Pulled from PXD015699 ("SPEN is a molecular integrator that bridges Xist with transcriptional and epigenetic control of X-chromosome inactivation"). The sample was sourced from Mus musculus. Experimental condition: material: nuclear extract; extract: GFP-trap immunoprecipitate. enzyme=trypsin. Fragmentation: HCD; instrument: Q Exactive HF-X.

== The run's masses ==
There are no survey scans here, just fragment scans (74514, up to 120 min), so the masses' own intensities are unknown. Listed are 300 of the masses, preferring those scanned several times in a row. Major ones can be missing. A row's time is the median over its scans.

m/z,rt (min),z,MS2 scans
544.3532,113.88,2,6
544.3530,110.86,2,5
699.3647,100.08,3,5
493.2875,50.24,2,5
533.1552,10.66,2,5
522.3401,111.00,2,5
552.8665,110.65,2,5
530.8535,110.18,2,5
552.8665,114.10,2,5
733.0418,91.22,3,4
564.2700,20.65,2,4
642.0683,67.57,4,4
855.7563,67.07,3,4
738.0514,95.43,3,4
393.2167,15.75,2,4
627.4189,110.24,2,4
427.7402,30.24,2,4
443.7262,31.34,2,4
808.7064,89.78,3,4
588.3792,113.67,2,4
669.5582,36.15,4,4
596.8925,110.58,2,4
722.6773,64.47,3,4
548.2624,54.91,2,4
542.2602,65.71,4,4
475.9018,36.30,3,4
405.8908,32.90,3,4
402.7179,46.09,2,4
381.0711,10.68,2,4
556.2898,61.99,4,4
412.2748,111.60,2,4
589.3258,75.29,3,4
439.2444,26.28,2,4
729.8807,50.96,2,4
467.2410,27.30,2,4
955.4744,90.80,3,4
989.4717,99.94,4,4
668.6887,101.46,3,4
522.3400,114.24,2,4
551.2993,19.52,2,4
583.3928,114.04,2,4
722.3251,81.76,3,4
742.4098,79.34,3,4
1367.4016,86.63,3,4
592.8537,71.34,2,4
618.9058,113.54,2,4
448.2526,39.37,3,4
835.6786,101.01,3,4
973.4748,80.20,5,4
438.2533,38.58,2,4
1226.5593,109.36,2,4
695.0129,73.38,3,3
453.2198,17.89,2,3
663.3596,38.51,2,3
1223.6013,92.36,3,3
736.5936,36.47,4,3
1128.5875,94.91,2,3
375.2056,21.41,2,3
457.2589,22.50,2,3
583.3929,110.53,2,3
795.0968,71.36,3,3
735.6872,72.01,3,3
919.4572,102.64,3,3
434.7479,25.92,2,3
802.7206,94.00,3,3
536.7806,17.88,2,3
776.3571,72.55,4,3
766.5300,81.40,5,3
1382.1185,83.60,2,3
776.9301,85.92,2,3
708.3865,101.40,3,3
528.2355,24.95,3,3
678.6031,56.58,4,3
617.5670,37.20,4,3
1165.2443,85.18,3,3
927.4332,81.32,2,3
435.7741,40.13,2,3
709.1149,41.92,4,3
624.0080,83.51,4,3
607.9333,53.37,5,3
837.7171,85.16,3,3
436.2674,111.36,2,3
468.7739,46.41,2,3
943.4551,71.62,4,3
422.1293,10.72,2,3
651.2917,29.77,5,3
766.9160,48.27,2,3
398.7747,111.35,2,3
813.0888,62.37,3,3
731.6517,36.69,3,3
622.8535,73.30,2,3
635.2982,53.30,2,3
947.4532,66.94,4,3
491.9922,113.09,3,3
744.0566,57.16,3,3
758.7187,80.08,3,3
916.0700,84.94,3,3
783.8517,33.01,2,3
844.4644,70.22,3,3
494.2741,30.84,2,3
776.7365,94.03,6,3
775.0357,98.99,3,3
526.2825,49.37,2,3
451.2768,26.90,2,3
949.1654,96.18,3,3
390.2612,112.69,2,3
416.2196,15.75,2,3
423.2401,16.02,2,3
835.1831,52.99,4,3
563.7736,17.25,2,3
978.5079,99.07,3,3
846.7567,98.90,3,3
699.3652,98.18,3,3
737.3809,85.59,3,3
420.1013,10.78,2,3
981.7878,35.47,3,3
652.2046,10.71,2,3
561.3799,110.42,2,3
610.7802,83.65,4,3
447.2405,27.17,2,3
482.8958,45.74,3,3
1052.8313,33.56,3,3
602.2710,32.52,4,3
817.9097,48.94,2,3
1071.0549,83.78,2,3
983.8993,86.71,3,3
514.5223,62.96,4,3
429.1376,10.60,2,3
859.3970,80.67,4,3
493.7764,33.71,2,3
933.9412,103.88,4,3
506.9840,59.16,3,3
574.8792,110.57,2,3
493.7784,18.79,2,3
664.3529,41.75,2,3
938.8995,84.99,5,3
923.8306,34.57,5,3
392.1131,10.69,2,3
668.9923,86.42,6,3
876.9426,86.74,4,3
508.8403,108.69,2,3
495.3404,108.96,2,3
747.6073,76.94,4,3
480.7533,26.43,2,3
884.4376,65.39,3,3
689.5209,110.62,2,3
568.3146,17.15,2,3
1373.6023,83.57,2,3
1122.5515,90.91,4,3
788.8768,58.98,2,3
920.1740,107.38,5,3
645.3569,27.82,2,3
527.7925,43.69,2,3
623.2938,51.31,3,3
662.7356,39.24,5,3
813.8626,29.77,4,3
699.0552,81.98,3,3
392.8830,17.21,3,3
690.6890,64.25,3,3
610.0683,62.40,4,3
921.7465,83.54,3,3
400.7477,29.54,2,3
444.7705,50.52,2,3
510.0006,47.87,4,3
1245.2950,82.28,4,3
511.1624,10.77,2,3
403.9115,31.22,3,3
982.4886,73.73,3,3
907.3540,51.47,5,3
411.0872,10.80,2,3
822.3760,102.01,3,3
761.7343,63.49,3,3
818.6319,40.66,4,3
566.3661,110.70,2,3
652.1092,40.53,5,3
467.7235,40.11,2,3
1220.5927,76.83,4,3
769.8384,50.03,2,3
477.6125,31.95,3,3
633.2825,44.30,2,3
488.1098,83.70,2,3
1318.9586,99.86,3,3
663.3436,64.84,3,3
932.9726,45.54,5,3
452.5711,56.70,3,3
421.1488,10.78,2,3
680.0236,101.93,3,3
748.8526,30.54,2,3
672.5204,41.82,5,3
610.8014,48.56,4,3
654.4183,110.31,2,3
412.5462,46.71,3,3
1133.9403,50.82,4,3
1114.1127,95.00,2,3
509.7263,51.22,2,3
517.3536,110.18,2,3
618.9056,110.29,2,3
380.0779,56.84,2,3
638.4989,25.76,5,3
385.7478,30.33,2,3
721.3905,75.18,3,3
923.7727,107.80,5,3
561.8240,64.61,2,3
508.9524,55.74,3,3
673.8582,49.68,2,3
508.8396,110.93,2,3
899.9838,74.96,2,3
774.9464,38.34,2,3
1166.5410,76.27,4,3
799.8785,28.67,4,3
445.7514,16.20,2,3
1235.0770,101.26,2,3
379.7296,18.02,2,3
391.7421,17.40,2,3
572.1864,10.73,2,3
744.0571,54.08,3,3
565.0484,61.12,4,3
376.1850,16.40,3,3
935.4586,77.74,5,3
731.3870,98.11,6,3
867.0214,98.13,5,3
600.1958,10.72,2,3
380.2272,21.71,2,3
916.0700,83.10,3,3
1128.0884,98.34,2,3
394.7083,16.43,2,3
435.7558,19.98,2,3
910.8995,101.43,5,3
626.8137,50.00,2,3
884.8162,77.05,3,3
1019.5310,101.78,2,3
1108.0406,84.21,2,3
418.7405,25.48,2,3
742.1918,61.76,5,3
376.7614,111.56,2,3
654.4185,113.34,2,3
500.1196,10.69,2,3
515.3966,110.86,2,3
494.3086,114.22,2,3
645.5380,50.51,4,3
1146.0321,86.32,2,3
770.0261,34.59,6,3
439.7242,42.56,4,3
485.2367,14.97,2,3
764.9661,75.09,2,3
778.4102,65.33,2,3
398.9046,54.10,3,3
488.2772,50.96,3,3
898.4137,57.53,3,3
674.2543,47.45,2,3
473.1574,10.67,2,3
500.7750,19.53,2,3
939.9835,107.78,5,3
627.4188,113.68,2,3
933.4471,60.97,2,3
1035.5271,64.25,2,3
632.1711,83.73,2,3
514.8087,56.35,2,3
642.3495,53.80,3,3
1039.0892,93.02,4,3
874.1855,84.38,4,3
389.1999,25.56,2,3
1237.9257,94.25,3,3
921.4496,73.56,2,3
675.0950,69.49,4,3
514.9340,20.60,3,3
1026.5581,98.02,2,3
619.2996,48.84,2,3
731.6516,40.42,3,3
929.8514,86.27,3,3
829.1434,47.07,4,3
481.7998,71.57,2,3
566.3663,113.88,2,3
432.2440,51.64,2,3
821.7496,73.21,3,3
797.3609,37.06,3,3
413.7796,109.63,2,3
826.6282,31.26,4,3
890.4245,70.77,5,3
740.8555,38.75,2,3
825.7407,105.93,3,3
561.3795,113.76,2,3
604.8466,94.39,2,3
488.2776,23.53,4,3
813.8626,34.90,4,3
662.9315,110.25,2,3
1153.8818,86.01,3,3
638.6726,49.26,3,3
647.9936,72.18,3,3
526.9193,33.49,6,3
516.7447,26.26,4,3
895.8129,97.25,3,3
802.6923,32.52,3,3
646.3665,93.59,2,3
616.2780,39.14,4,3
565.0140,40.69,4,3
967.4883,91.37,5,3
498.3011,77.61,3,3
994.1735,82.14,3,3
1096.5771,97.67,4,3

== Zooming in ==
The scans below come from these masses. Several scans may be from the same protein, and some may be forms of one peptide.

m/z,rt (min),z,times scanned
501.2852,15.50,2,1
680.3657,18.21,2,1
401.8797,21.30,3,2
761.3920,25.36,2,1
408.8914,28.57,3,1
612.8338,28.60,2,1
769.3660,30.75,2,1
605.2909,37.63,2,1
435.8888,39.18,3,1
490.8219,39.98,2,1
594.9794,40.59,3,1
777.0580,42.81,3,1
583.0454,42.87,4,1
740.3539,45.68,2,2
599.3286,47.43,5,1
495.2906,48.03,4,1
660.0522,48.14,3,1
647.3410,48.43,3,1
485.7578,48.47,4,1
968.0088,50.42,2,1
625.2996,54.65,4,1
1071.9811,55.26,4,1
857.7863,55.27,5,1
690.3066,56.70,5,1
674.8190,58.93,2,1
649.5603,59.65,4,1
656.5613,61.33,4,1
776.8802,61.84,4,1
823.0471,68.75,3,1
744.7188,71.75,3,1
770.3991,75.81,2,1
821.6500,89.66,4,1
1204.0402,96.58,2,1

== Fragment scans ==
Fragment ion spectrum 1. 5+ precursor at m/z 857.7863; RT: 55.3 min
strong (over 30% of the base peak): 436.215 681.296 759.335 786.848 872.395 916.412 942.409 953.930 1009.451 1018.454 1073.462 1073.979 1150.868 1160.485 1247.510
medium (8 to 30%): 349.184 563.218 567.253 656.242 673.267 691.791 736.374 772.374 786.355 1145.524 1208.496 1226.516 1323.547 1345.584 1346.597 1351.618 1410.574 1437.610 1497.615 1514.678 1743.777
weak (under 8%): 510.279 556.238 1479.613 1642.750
Fragment ions: y6 (759.335), y11 (1351.618), y12 +Y (1514.678), y13 +Q (1642.750), y14 +T (1743.777), y14^2+ (872.395), y15^2+ +Y (953.930), b6 (673.267), b13^2+ (786.355), b15^2+ +PY (916.412), y16-17^2+ (1009.451), y17-17^2+ (1073.462), b6-17 (656.242), internal-PQQR (510.279), internal-YTQY (556.238), internal-PQQRPE (736.374)
Rank 1: SWGNNNYPQQRPEPYYQQQYTQYGHNQRPPYGYY
Probability: 90%
Likely also present: GPPSRGGYMDDGGYSMNFNMSSSR/3 at m/z 857.35, with y3 (349.184), y4 (436.215), y5 (567.253), y6 (681.296), b8 (772.374), y8 (942.409), y10 (1160.485), b13 (1247.510), y11 (1323.547), b14 (1410.574), b15 (1497.615)

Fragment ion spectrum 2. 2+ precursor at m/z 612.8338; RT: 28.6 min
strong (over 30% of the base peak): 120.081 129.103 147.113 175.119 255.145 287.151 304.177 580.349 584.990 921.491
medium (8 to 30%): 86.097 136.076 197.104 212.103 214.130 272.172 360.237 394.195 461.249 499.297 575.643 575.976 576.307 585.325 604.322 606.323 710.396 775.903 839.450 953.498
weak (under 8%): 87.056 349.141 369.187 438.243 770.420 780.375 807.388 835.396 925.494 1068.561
Fragment ions: y1 +R (175.119), y2 +P (272.172), y6 (710.396), y8 +PN (921.491), y8^2+ (461.249), b2 +FR (304.177), b7 (839.450), b8 +N (953.498), y2-17 (255.145), y3-17 (369.187), b2-17 (287.151), prec-17^2+ (604.322), internal-PN (212.103), imm(L/I) (86.097), imm(N) (87.056), imm(F) (120.081)
Rank 1: FRPNPLNNPR
Probability: 99%

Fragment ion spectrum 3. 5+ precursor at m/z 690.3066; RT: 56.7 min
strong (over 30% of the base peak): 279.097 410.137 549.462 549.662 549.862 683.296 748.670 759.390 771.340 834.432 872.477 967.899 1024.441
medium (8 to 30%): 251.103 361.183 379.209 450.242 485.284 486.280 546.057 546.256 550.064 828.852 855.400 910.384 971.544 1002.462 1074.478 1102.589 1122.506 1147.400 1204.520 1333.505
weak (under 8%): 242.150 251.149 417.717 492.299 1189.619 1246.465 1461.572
Fragment ions: y13^2+ (771.340), y14^2+ +D (828.852), y15^2+ +Y (910.384), y16^2+ +D (967.899), y17^2+ +L (1024.441), y17^3+ (683.296), y19^2+ +PV (1122.506), y19^3+ (748.670), b11 (1204.520)
Rank 1: DSFDDRGPSLNPVLDYDHGSRSQESGYYDR
Probability: 60%
Likely also present: DYMVLATHFQR/2 at m/z 690.84, with b2 (279.097), b3 (410.137), y3 (450.242), y6 (759.390), y7 (872.477), y8 (971.544), y9 (1102.589)

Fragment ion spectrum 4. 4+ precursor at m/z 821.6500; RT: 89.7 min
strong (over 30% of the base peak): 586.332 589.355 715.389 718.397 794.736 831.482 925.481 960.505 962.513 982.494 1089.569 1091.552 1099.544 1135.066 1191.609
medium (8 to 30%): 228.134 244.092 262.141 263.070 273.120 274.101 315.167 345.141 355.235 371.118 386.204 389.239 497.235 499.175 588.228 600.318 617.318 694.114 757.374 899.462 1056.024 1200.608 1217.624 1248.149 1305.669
Fragment ions: y2 +DK (262.141), y17^2+ (982.494), y18^2+ +F (1056.024), y19^2+ +S (1099.544), y20^2+ +A (1135.066), y21^2+ +L (1191.609), y21^3+ (794.736), y22^2+ +I (1248.149), y24^3+ +SN (899.462), b3 +GDT (274.101), b6 +DQA (588.228), b4-18 (371.118), b5-18 (499.175), internal-NI (228.134), internal-DQ (244.092), internal-ASN (273.120), internal-SNI (315.167), internal-TDQ (345.141), internal-ASNI (386.204)
Rank 1: GDTDQASNILASFGLSARDLDELSRYPEDK
Probability: 90%

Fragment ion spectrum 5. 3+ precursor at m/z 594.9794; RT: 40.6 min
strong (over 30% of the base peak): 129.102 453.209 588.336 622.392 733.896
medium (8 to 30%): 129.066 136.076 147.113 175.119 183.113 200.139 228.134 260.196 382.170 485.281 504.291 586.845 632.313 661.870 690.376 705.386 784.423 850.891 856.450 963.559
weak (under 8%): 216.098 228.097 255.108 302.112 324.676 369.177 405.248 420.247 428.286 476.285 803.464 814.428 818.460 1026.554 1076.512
Fragment ions: y1 +R (175.119), y7^2+ (420.247), y9^2+ +PA (504.291), y11^2+ +PA (588.336), y12^2+ +F (661.870), y13^2+ +S (705.386), y14^2+ +G (733.896), y15^2+ +T (784.423), y17^2+ +GS (856.450), b2 +AG (129.066), b3 +S (216.098)
Rank 1: AGSTGSFPAPAPNPSLRR
Probability: 99%

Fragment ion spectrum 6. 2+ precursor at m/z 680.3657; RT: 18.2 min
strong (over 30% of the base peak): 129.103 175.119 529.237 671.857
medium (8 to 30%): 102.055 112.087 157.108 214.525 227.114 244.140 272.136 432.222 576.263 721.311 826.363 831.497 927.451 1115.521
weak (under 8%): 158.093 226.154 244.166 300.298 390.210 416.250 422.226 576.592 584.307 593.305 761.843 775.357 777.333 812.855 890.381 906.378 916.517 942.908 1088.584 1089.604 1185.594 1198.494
Fragment ions: y1 +R (175.119), y7 (831.497), y7^2+ (416.250), y10 +AAD (1088.584), b2 +RD (272.136), b5 +AAD (529.237), b11 (1185.594), b11^2+ (593.305), y1-18 (157.108), y1-17 (158.093), b11-18^2+ (584.307), a2 (244.140), prec-17^2+ (671.857), internal-KP (226.154), imm(R-17) (112.087)
Rank 1: RDAADKPRGFAR
Probability: 90%

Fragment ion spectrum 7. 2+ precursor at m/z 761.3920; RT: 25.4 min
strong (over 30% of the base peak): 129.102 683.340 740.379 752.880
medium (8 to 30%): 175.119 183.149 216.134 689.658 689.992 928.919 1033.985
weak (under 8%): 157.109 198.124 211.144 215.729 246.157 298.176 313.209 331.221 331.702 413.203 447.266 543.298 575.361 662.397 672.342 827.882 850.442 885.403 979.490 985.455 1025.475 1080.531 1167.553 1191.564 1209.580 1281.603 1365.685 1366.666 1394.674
Fragment ions: y1 +R (175.119), y8 (850.442), y9 +E (979.490), y11 +TE (1209.580), y12 +R (1365.685), y12^2+ (683.340), b2 +RR (313.209), b4 +TE (543.298), b5 +E (672.342), y1-18 (157.109), y11-18 (1191.564), prec-17^2+ (752.880)
Rank 1: RRTEEGPTLSYGR
Probability: 90%
Likely also present: SKPLSDMELNSSSEDSKGSKR/3 at m/z 761.37, with b2 (216.134), y4 (447.266), y5 (575.361), y6 (662.397), y10 (1080.531), y11 (1167.553), y12 (1281.603)

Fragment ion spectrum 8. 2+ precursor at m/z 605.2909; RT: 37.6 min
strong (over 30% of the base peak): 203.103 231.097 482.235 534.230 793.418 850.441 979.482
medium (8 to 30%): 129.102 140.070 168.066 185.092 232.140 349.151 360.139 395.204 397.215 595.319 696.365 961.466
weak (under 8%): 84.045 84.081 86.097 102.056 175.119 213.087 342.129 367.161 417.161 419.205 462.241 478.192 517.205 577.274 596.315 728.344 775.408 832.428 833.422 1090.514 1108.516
Compared with scan 7, this peptide measures about 312.20 Da lighter. Recurring here: that scan's y1, y8 and y9. Moved by the same mass: scan 7's b4 to 231.097 (b2 here), b5 to 360.139 (b3 here).
Fragment ions: y1 +R (175.119), y2 +G (232.140), y3 +Y (395.204), y4 +S (482.235), y5 +L (595.319), y6 +T (696.365), y7 +P (793.418), y7^2+ (397.215), y8 +G (850.441), y9 +E (979.482), y10 +E (1108.516), b2 +TE (231.097), b3 +E (360.139), b4 +G (417.161), b7 +PTL (728.344), y7-18 (775.408), y8-18 (832.428), y8-17 (833.422), y9-18 (961.466), y10-18 (1090.514), b2-18 (213.087), b3-18 (342.129), a2 (203.103), imm(E-18) (84.045), imm(L/I) (86.097), imm(E) (102.056)
Rank 1: TEEGPTLSYGR
Probability: 99%

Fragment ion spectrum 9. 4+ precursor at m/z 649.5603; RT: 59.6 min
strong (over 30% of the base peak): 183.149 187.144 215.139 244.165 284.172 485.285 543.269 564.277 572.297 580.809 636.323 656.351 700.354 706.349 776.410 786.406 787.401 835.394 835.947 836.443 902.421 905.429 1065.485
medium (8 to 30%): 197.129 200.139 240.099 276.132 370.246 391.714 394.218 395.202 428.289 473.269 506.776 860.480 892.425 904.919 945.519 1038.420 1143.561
Fragment ions: y2 +HK (284.172), y4 +MQ (543.269), y5 +I (656.351), y6 +M (787.401), y7 +D (902.421), y8 +Y (1065.485), b3 +KQL (370.246), b8^2+ (506.776), b9^2+ +M (572.297), b10^2+ +Q (636.323), b11^2+ +Q (700.354), b14^2+ +MYD (904.919), y3-18 (394.218), y3-17 (395.202), b14^2+ isotope (905.429)
Rank 1: KQLKEQQEMQQMYDMIMQHK
Probability: 99%

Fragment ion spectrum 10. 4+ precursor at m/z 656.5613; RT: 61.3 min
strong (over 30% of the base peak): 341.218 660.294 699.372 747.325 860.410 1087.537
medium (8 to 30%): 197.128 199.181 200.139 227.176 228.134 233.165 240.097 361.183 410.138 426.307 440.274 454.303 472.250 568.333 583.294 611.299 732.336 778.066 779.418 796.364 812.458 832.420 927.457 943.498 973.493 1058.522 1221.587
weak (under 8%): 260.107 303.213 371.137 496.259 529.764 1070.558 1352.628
Fragment ions: y2 +KR (303.213), y3 +H (440.274), y4 +Q (568.333), y5 +M (699.372), y6 +I (812.458), y7 +M (943.498), y7^2+ (472.250), y8 +D (1058.522), y8^2+ (529.764), y9 +Y (1221.587), y9^2+ (611.299), y10 +M (1352.628), y11-17^2+ (732.336), y12-17^2+ (796.364), internal-MYD (410.138)
Rank 1: QLKEQQEMQQMYDMIMQHKR
Probability: 90%
Likely also present: ILNLLSPSDGER/2 at m/z 657.36, with b2 (227.176), b3 (341.218), y3 (361.183), b4 (454.303), y6 (660.294), y7 (747.325), y8 (860.410), y9 (973.493), y10 (1087.537)

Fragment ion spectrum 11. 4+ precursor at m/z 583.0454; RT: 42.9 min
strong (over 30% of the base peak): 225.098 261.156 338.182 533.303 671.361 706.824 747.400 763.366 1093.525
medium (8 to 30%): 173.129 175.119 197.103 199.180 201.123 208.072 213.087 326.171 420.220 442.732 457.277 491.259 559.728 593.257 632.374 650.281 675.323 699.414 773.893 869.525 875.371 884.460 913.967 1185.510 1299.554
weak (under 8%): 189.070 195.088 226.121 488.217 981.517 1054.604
Fragment ions: y2 +NK (261.156), y4 +PV (457.277), y6 +KN (699.414), y8 +GI (869.525), y10 +GQ (1054.604), y13^2+ +GTE (671.361), y18^2+ (913.967), b2 +MG (189.070), b8 (875.371), y15-18^2+ (747.400)
Rank 1: MGWKEGEGLGTEGQGIKNPVNK
Probability: 90%

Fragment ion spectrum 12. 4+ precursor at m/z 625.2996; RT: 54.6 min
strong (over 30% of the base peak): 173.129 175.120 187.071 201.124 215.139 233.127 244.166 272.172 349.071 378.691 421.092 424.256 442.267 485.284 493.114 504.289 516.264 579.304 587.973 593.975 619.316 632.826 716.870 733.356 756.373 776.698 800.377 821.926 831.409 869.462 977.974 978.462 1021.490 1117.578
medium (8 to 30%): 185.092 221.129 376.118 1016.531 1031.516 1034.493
Fragment ions: y1 +R (175.120), y4 +KNS (504.289), y5 +D (619.316), y6 +H (756.373), y6^2+ (378.691), y7 +L (869.462), y8 +F (1016.531), y9 +T (1117.578), y10^2+ +F (632.826), y12^2+ +PA (716.870), y13^3+ +N (516.264), y14^2+ +D (831.409), y17^2+ +DYK (1034.493), y19^3+ +ME (776.698), y20^3+ +A (800.377), internal-MED (376.118)
Rank 1: VAMEDYKDNPAFTFLHDKNSR
Probability: 99%

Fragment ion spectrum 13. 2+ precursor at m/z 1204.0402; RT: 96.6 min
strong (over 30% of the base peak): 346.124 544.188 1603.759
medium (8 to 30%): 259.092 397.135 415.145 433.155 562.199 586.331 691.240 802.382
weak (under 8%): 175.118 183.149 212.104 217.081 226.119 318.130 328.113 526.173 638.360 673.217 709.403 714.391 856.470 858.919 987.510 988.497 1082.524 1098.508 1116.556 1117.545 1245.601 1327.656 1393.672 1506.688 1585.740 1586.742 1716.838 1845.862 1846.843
Fragment ions: y5 (638.360), y6 +A (709.403), y7 +F (856.470), y8 +M (987.510), y9 +E (1116.556), y10 +E (1245.601), y12 +NF (1506.688), y13 +P (1603.759), y13^2+ (802.382), y14 +I (1716.838), y14^2+ (858.919), y15 +E (1845.862), b3 +(+42.01)-SDT (346.124), b4 +S (433.155), b5 +E (562.199), b6 +E (691.240), y13-18 (1585.740), y13-17 (1586.742), b3-18 (328.113), b4-18 (415.145), b5-18 (544.188), a2 (217.081), a3 (318.130), internal-PN (212.104), internal-EE (259.092)
Rank 1: (+42.01)-SDTSEEIPNFEEMFASRFTK
Probability: 99%

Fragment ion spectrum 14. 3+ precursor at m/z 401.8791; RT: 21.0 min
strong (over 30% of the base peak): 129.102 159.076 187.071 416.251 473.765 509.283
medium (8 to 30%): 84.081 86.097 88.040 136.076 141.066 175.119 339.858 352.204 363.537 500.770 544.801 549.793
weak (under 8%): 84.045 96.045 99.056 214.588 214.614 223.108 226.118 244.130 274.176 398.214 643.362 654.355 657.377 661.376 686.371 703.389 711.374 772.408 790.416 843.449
Fragment ions: y1 +R (175.119), y6^2+ (352.204), y7^2+ +K (416.251), y8^2+ +D (473.765), y9^2+ +A (509.283), y9^3+ (339.858), y10^2+ +A (544.801), y10^3+ (363.537), b2 +DA (187.071), y6-17 (686.371), y9-17^2+ (500.770), a1 (88.040), a2 (159.076), internal-DK (244.130), imm(K-17) (84.081)
Rank 1: DAADKPRGFAR
Probability: 99%

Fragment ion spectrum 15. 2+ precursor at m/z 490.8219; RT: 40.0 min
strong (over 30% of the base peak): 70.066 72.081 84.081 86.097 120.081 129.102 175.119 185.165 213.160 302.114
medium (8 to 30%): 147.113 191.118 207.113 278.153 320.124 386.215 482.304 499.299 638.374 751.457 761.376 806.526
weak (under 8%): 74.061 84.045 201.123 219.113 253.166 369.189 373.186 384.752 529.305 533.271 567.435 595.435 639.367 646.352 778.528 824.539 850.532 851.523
Fragment ions: y1 +R (175.119), y3 +PN (386.215), y4 +I (499.299), b2 +LV (213.160), b5 +LRI (595.435), b7 +PN (806.526), y3-17 (369.189), y5-17 (638.374), y6-17 (751.457), y7-17 (850.532), a2 (185.165), a5 (567.435), a7 (778.528), prec-17^2+ (482.304), imm(P) (70.066), imm(V) (72.081), imm(L/I) (86.097)
Rank 1: LVLRIPNR
Probability: 98%

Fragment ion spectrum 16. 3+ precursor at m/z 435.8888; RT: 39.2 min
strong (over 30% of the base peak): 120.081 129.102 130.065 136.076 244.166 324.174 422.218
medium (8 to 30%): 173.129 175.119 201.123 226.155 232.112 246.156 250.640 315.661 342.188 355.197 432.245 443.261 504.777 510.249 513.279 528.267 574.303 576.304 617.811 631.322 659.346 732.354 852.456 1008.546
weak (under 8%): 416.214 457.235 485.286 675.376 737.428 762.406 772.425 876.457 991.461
Fragment ions: y2 +PK (244.166), y4 +AQ (443.261), y5 +M (574.303), y6 +G (631.322), y10^2+ (617.811), b3 +ANR (342.188), b4 +W (528.267), b6 +FG (732.354), y1-18 (129.102), y2-18 (226.155), y3-17 (355.197), b3-18 (324.174), imm(F) (120.081)
Rank 1: ANRWFGMAQPK
Probability: 99%

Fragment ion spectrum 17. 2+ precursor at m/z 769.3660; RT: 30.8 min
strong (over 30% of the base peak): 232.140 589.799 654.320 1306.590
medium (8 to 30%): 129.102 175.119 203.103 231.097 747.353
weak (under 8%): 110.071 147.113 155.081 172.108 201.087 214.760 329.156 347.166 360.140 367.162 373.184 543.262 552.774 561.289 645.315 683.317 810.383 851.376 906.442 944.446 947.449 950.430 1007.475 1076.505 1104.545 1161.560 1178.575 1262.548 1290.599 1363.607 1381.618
Compared with scan 8, this peptide measures about 328.15 Da heavier. Recurring here: that scan's b2, b3, y1 and y2. Shifted by that mass, divided by the ion's charge: scan 8's y4 to 810.383 (y7 here), y7^2+ to 561.289 (y10^2+ here).
Fragment ions: y1 +R (175.119), y2 +G (232.140), y3 +D (347.166), y7 (810.383), y10^2+ +PTL (561.289), y11^2+ +G (589.799), y12^2+ +E (654.320), b2 +TE (231.097), b3 +E (360.140), b12 (1306.590), b13 +G (1363.607), y3-18 (329.156), y5-17 (543.262), y8-17 (906.442), y10-17 (1104.545), y10-17^2+ (552.774), y11-17 (1161.560), y12-17 (1290.599), y12-18^2+ (645.315), a2 (203.103), internal-GP (155.081)
Rank 1: TEEGPTLSYGRDGR
Probability: 99%

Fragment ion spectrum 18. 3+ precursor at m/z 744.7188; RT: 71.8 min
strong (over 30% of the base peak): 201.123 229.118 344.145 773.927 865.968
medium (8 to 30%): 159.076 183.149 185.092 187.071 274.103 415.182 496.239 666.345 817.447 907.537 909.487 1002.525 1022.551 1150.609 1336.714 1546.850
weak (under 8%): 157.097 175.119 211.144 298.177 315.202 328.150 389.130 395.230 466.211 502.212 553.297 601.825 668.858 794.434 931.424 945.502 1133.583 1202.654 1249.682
Fragment ions: y4 (496.239), y6 +GL (666.345), y7 +K (794.434), y8 +L (907.537), y9 +D (1022.551), y10 +Q (1150.609), y11 +V (1249.682), y12 +S (1336.714), y12^2+ (668.858), y14 +PL (1546.850), y14^2+ (773.927), y15^2+ +S (817.447), y16^2+ +P (865.968), y17^2+ +S (909.487), y19^2+ +DA (1002.525), b2 +DI (229.118), b3 +D (344.145), b4 +A (415.182), b5 +S (502.212), y10-17 (1133.583), a2 (201.123), internal-SP-28 (157.097), internal-AS (159.076), internal-PL-28 (183.149), internal-SP (185.092), internal-DA (187.071), internal-PL (211.144), internal-DAS (274.103), internal-SPL (298.177), internal-PSPL (395.230)
Rank 1: DIDASPSPLSVQDLKGLGYEK
Probability: 99%

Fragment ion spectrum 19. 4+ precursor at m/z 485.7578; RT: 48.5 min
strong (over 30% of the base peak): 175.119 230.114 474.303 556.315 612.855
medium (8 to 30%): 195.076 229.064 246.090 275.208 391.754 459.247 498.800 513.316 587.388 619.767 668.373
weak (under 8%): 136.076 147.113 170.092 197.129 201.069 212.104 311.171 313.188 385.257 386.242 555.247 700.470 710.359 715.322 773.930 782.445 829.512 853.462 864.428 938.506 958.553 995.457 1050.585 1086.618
Fragment ions: y1 +K (147.113), y2 +K (275.208), y4 +AQ (474.303), y5 +I (587.388), y6 +L (700.470), y7 +E (829.512), y8 +E (958.553), y9 +Q (1086.618), y13^2+ (782.445), b2 +MN (246.090), y3-18 (385.257), y3-17 (386.242), y13-17^2+ (773.930), b2-17 (229.064), internal-IAQ (313.188)
Rank 1: MNMNILHQEELIAQKK
Probability: 99%

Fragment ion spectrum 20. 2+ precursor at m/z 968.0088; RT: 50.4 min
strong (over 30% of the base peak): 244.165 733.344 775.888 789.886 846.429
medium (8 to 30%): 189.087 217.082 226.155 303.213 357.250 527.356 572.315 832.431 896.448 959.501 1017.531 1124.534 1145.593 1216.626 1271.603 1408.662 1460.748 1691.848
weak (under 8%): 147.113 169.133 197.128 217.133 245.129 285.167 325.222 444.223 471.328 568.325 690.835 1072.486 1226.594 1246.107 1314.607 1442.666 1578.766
Fragment ions: y1 +K (147.113), y2 +P (244.165), y3 +L (357.250), y5 +GL (527.356), b3 +RGA (285.167), b11 (1124.534), b12 +F (1271.603), b13 +H (1408.662), b14^2+ +G (733.344), b15 +L (1578.766), b15^2+ (789.886), b16 +L (1691.848), b16^2+ (846.429), y2-18 (226.155), prec-17^2+ (959.501)
Rank 1: RGAPPSSNIEDFHGLLPK
Probability: 90%
Likely also present: SEPVKEEGSELEQPFAQATSSVGPDRK/3 at m/z 968.14, with b2 (217.082), y2 (303.213), y5 (572.315), y10 (1017.531), b10 (1072.486), y11 (1145.593), y12 (1216.626), b12 (1314.607), b13 (1442.666), y14 (1460.748)

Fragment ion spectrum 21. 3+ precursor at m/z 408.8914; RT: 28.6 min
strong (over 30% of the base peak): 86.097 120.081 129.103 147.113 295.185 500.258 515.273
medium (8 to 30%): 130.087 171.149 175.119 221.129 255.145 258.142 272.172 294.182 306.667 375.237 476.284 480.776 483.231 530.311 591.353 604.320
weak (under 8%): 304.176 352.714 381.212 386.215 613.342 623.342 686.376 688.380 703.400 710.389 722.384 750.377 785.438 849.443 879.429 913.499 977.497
The same neutral mass as scan 2, at another charge and at about the same time. Recurring here: that scan's b2, y1, y2 and y6.
Fragment ions: y1 +R (175.119), y2 +P (272.172), y3 +N (386.215), y4 +N (500.258), y5 +L (613.342), y6 +P (710.389), b2 +FR (304.176), b4 +PN (515.273), b4^2+ (258.142), b5^2+ +P (306.667), y2-17 (255.145), y4-17 (483.231), imm(L/I) (86.097), imm(F) (120.081)
Rank 1: FRPNPLNNPR
Probability: 99%

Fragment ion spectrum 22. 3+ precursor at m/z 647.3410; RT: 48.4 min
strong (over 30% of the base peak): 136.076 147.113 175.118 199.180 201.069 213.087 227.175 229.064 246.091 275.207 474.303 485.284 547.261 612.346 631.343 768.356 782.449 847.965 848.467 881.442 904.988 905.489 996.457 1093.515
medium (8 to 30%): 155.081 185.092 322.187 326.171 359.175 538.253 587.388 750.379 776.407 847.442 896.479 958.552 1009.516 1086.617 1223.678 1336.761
Same neutral mass as scan 19, at another charge and at about the same time. Shared peaks include that scan's b2, y1, y2, y4, y5, y8, y9 and y13^2+.
Fragment ions: y1 +K (147.113), y2 +K (275.207), y4 +AQ (474.303), y5 +I (587.388), y8 +EEL (958.552), y9 +Q (1086.617), y10 +H (1223.678), y10^2+ (612.346), y11 +L (1336.761), y13^2+ +NI (782.449), y14^2+ +M (847.965), y15^2+ +N (904.988), b2 +MN (246.091), y15-17^2+ (896.479), b2-17 (229.064), internal-MNI (359.175), y14^2+ isotope (848.467), y15^2+ isotope (905.489)
Rank 1: MNMNILHQEELIAQKK
Probability: 99%

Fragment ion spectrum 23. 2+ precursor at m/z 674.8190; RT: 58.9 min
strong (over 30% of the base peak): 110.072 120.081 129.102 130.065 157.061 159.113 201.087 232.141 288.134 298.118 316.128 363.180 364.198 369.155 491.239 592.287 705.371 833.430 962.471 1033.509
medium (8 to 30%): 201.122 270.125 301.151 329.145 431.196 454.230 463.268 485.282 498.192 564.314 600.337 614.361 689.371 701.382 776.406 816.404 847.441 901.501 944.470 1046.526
Fragment ions: y2 +GR (232.141), y3 +M (363.180), y4 +Q (491.239), y5 +T (592.287), y6 +L (705.371), y7 +Q (833.430), y8 +E (962.471), y9 +A (1033.509), b2 +EW (316.128), y7-17 (816.404), y8-18 (944.470), b2-18 (298.118), b3-18 (369.155), a2 (288.134), internal-AE (201.087), internal-AEQ (329.145)
Rank 1: EWAEQLTQMGR
Probability: 99%

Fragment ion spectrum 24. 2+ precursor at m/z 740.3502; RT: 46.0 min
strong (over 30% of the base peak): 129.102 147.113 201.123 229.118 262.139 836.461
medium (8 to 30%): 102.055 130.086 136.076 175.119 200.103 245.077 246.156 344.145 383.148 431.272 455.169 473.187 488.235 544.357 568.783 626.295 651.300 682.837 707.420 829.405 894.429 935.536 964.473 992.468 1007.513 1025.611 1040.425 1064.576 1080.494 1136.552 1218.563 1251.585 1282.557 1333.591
Fragment ions: y1 +K (147.113), y2 +D (262.139), y4 +PE (488.235), y5 +Y (651.300), y7 +SR (894.429), y8 +L (1007.513), y9 +E (1136.552), y9^2+ (568.783), y10 +D (1251.585), y10^2+ (626.295), y11^2+ +L (682.837), b2 +DL (229.118), b3 +D (344.145), b4 +E (473.187), b7 +LSR (829.405), b8 +Y (992.468), b10 +PE (1218.563), b11 +D (1333.591), y1-18 (129.102), y1-17 (130.086), a2 (201.123), a8 (964.473), internal-DE (245.077), imm(E) (102.055), imm(Y) (136.076)
Rank 1: DLDELSRYPEDK
Probability: 99%
Likely also present: SSDQERYSSLEVEYLQKR/3 at m/z 739.70, with y1 (175.119), y3 (431.272), y4 (544.357), y5 (707.420), y6 (836.461), y7 (935.536), b9 (1040.425), y8 (1064.576), b11 (1282.557)

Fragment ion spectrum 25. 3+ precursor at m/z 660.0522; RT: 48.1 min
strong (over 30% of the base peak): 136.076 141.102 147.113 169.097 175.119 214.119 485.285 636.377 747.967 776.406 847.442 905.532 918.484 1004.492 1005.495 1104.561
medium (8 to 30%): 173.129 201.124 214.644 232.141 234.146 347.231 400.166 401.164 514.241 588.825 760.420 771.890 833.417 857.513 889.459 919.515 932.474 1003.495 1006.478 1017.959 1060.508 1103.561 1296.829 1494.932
Fragment ions: y1 +K (147.113), y2 +S (234.146), y3 +L (347.231), y12 (1296.829), y14 +PT (1494.932), y14^2+ (747.967), y17^2+ +PSM (905.532), y18^3+ +P (636.377), b2 +AP (169.097), a2 (141.102)
Rank 1: APPSMPTPSSLKKPLVLSK
Probability: 90%

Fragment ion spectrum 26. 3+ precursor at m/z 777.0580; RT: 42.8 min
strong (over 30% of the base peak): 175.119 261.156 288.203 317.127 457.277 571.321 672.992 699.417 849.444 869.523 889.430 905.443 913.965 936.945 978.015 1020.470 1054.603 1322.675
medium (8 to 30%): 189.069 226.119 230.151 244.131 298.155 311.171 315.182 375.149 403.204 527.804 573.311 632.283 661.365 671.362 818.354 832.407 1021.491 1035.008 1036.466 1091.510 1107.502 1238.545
Same neutral mass as scan 11, at another charge and at about the same time. Recurring here: that scan's b2, y2, y4, y6, y8, y10, y13^2+ and y18^2+.
Fragment ions: y2 +NK (261.156), y4 +PV (457.277), y5 +N (571.321), y6 +K (699.417), y8 +GI (869.523), y10 +GQ (1054.603), y10^2+ (527.804), y13^2+ +GTE (671.362), y17^2+ (849.444), y18^2+ +E (913.965), y19^2+ +K (978.015), b2 +MG (189.069), b3 +W (375.149), b5 +KE (632.283), b7 +GE (818.354), b18^2+ (936.945), b20^2+ +PV (1035.008), y2-17 (244.131), internal-NPV (311.171), internal-WK (315.182)
Rank 1: MGWKEGEGLGTEGQGIKNPVNK
Probability: 99%
Likely also present: MGQM(+15.99)AMGGAMGINNR/2 at m/z 777.84, with y1 (175.119), b3 (317.127), y3 (403.204), y5 (573.311), y8 (832.407), y9 (889.430), y10 (1020.470), y11 (1091.510), y12 (1238.545)

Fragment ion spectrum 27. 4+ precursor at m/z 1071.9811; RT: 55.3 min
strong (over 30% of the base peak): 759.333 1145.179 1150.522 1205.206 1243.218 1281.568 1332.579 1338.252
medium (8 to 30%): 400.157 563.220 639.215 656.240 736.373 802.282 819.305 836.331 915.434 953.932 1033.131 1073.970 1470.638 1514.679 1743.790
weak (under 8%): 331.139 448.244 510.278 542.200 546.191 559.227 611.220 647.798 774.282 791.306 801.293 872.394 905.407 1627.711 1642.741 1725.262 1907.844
The same neutral mass as scan 1, at another charge and at about the same time. Recurring here: that scan's y6, y12, y13, y14, y14^2+ and y15^2+.
Fragment ions: y6 (759.333), y7 +R (915.434), y10^2+ +HNQ (647.798), y12 +YG (1514.679), y13 +Q (1642.741), y14 +T (1743.790), y14^2+ (872.394), y15^2+ +Y (953.932), y21^3+ (905.407), y23^2+ +PE (1470.638), y27^2+ (1725.262), y27^3+ (1150.522), b3 +SWG (331.139), b5 +NN (559.227), b7 +NY (836.331), b5-17 (542.200), b6-17 (656.240), b7-17 (819.305), internal-GNNN (400.157), internal-PQQR (510.278), internal-PQQRPE (736.373)
Rank 1: SWGNNNYPQQRPEPYYQQQYTQYGHNQRPPYGYY
Probability: 90%

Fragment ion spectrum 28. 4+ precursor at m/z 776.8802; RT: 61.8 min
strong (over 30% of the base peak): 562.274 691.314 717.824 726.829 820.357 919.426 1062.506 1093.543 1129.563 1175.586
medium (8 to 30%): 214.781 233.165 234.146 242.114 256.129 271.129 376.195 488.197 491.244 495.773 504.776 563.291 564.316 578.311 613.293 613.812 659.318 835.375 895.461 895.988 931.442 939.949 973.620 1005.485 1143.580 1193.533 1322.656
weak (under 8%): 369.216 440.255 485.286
Fragment ions: y3 +NSR (376.195), y4 +W (562.274), y5 +E (691.314), y6 +E (820.357), y7 +V (919.426), y9 +PI (1129.563), y10^2+ +P (613.812), b4 (488.197), b15^2+ (939.949), b16^3+ +P (659.318), b18^2+ +PI (1093.543), b15-17^2+ (931.442)
Rank 1: DDKEYQEYLKRPPESPPIVEEWNSR
Probability: 90%

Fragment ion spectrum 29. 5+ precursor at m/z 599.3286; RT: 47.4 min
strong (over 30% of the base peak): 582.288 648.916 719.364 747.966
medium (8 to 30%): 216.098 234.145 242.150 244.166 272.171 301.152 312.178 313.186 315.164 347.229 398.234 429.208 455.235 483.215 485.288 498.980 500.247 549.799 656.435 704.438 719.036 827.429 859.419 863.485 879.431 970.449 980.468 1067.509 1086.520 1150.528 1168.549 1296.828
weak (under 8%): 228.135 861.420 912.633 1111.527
Compared with scan 25, this peptide measures about 1014.47 Da heavier. The peaks in common include scan 25's y2, y3, y12 and y14^2+.
Fragment ions: y2 +SK (234.145), y3 +L (347.229), y6 +PLV (656.435), y8 +KK (912.633), y12 (1296.828), y12^2+ (648.916), y14^2+ +PT (747.966), y14^3+ (498.980), b3 +AQT (301.152), b11 (1086.520)
Rank 1: AQTSTDSAPRAPPSMPTPSSLKKPLVLSK
Probability: 90%

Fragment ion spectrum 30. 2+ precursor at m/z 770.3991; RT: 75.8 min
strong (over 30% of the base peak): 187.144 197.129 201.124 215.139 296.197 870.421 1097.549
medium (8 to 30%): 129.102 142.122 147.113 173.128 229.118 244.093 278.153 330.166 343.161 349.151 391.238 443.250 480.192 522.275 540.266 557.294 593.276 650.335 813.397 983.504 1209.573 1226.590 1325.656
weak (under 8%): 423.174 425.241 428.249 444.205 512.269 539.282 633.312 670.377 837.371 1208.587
Fragment ions: y1 +K (147.113), y2 +M (278.153), y3 +L (391.238), y4 +M (522.275), y5 +Q (650.335), y6 +Y (813.397), y7 +G (870.421), y8 +I (983.504), y9 +N (1097.549), y10 +E (1226.590), y11 +V (1325.656), b2 +LT (215.139), b4 +VE (443.250), b5 +N (557.294), b6 +I (670.377), y1-18 (129.102), y5-17 (633.312), y10-18 (1208.587), y10-17 (1209.573), b2-18 (197.129), b3-18 (296.197), b4-18 (425.241), b5-18 (539.282), b5-17 (540.266), a2 (187.144), internal-TV-28 (173.128), internal-TV (201.124), internal-VE (229.118), internal-EN (244.093), internal-TVE (330.166), internal-VEN (343.161), internal-GYQ (349.151), internal-GYQM (480.192)
Rank 1: LTVENIGYQMLMK
Probability: 99%

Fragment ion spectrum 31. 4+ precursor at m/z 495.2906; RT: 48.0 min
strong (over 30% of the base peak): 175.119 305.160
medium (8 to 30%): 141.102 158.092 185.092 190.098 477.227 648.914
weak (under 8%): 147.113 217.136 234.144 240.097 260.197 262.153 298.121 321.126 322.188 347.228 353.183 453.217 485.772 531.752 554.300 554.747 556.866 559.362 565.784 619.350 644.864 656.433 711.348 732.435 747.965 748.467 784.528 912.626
Same neutral mass as scan 25, at another charge and at about the same time. Shared peaks include that scan's y1, y2, y3 and y14^2+.
Fragment ions: y1 +K (147.113), y2 +S (234.144), y3 +L (347.228), y6 +PLV (656.433), y7 +K (784.528), y8 +K (912.626), y12^2+ (648.914), y14^2+ +PT (747.965), b4 (353.183), a2 (141.102), y14^2+ isotope (748.467)
Rank 1: APPSMPTPSSLKKPLVLSK
Probability: 90%

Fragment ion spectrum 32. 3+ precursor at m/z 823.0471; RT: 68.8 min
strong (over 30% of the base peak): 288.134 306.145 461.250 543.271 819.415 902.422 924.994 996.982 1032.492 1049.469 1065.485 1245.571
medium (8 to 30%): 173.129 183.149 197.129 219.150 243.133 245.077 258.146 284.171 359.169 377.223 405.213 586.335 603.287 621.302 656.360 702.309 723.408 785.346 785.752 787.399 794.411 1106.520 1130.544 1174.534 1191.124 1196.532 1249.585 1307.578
Against scan 9, the neutral mass is about 128.09 Da lighter. Shared peaks include that scan's y2, y4, y5, y6, y7 and y8.
Fragment ions: y2 +HK (284.171), y4 +MQ (543.271), y5 +I (656.360), y6 +M (787.399), y7 +D (902.422), y8 +Y (1065.485), y9 +M (1196.532)
Rank 1: QLKEQQEMQQMYDMIMQHK
Probability: 90%
Likely also present: ASFVASGNRTDISLDDPNFWQK/3 at m/z 823.40, with b3 (306.145), b4 (405.213), y3 (461.250), y6 (819.415), y8 (1049.469), b11 (1106.520), y10 (1249.585)

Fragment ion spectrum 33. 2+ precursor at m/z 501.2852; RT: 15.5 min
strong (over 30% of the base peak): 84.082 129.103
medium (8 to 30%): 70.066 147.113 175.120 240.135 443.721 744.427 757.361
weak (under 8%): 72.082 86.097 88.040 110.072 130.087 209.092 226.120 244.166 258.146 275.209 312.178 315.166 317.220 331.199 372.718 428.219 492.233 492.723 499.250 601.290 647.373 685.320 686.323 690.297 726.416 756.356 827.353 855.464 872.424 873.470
Fragment ions: y1 +K (147.113), y3 +AV (317.220), y6 +SDK (647.373), y7 +P (744.427), y7^2+ (372.718), y8 +E (873.470), b2 +KE (258.146), b8 (855.464), y1-18 (129.103), y1-17 (130.087), y7-18 (726.416), b2-18 (240.135), internal-DKA (315.166), internal-PSDK (428.219), internal-PSDKA (499.250), imm(P) (70.066), imm(V) (72.082), imm(K-17) (84.082), imm(D) (88.040)
Rank 1: KEPSDKAVK
Probability: 99%

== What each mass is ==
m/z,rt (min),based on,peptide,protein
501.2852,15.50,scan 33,KEPSDKAVK,Matr3
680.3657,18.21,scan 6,RDAADKPRGFAR,Cbx3
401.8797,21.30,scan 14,DAADKPRGFAR,Cbx3
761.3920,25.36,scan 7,RRTEEGPTLSYGR,Matr3
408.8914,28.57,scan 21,FRPNPLNNPR,Sugp1
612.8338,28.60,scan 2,FRPNPLNNPR,Sugp1
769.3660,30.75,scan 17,TEEGPTLSYGRDGR,Matr3
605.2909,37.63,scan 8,TEEGPTLSYGR,Matr3
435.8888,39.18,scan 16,ANRWFGMAQPK,Sugp1
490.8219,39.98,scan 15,LVLRIPNR,Matr3
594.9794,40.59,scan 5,AGSTGSFPAPAPNPSLRR,Sugp1
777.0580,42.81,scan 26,MGWKEGEGLGTEGQGIKNPVNK,Sugp1
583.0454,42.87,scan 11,MGWKEGEGLGTEGQGIKNPVNK,Sugp1
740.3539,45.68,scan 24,DLDELSRYPEDK,Matr3
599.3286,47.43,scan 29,AQTSTDSAPRAPPSMPTPSSLKKPLVLSK,Sugp1
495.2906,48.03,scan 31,APPSMPTPSSLKKPLVLSK,Sugp1
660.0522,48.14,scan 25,APPSMPTPSSLKKPLVLSK,Sugp1
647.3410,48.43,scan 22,MNMNILHQEELIAQKK,Sugp1
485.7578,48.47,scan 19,MNMNILHQEELIAQKK,Sugp1
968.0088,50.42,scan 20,RGAPPSSNIEDFHGLLPK,Matr3
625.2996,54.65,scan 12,VAMEDYKDNPAFTFLHDKNSR,Sugp1
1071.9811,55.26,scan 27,SWGNNNYPQQRPEPYYQQQYTQYGHNQRPPYGYY,Ramac
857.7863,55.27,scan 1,SWGNNNYPQQRPEPYYQQQYTQYGHNQRPPYGYY,Ramac
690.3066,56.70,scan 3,DSFDDRGPSLNPVLDYDHGSRSQESGYYDR (uncertain),"Matr3, if the peptide is right"
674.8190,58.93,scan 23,EWAEQLTQMGR,Sugp1
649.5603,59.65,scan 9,KQLKEQQEMQQMYDMIMQHK,Sugp1
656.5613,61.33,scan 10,QLKEQQEMQQMYDMIMQHKR,Sugp1
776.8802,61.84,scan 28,DDKEYQEYLKRPPESPPIVEEWNSR,Ramac
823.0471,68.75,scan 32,QLKEQQEMQQMYDMIMQHK,Sugp1
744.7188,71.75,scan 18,DIDASPSPLSVQDLKGLGYEK,Sugp1
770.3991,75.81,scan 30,LTVENIGYQMLMK,Sugp1
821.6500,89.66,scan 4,GDTDQASNILASFGLSARDLDELSRYPEDK,Matr3
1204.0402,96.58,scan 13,(+42.01)-SDTSEEIPNFEEMFASRFTK,Ramac

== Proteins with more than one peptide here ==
- Scans 1, 13, 27 and 28: 3 peptides of RNA guanine-N7 methyltransferase activating subunit (Ramac, Q9CQY2). These scans cover residues 2-46 and 86-119 of its 119 residues.
- Scans 2, 5, 9, 10, 11, 12, 16, 18, 19, 21, 22, 23, 25, 26, 29, 30, 31 and 32: 14 peptides of SURP and G-patch domain-containing protein 1 (Sugp1, Q8CH02). These scans cover residues 14-24, 28-43, 98-126, 205-225, 317-334, 403-423, 441-461, 508-518, 558-592 and 630-639 of its 643 residues.
- Scans 4, 7, 8, 15, 17, 20, 24 and 33: 8 peptides of Matrin-3 (Matr3, Q8K310). These scans cover residues 103-132, 148-163, 270-287, 575-582 and 692-700 of its 846 residues. Scan 3 may belong here too.
- Scans 6 and 14: 2 peptides of Chromobox protein homolog 3 (Cbx3, P23198). These scans cover residues 108-119 of its 183 residues.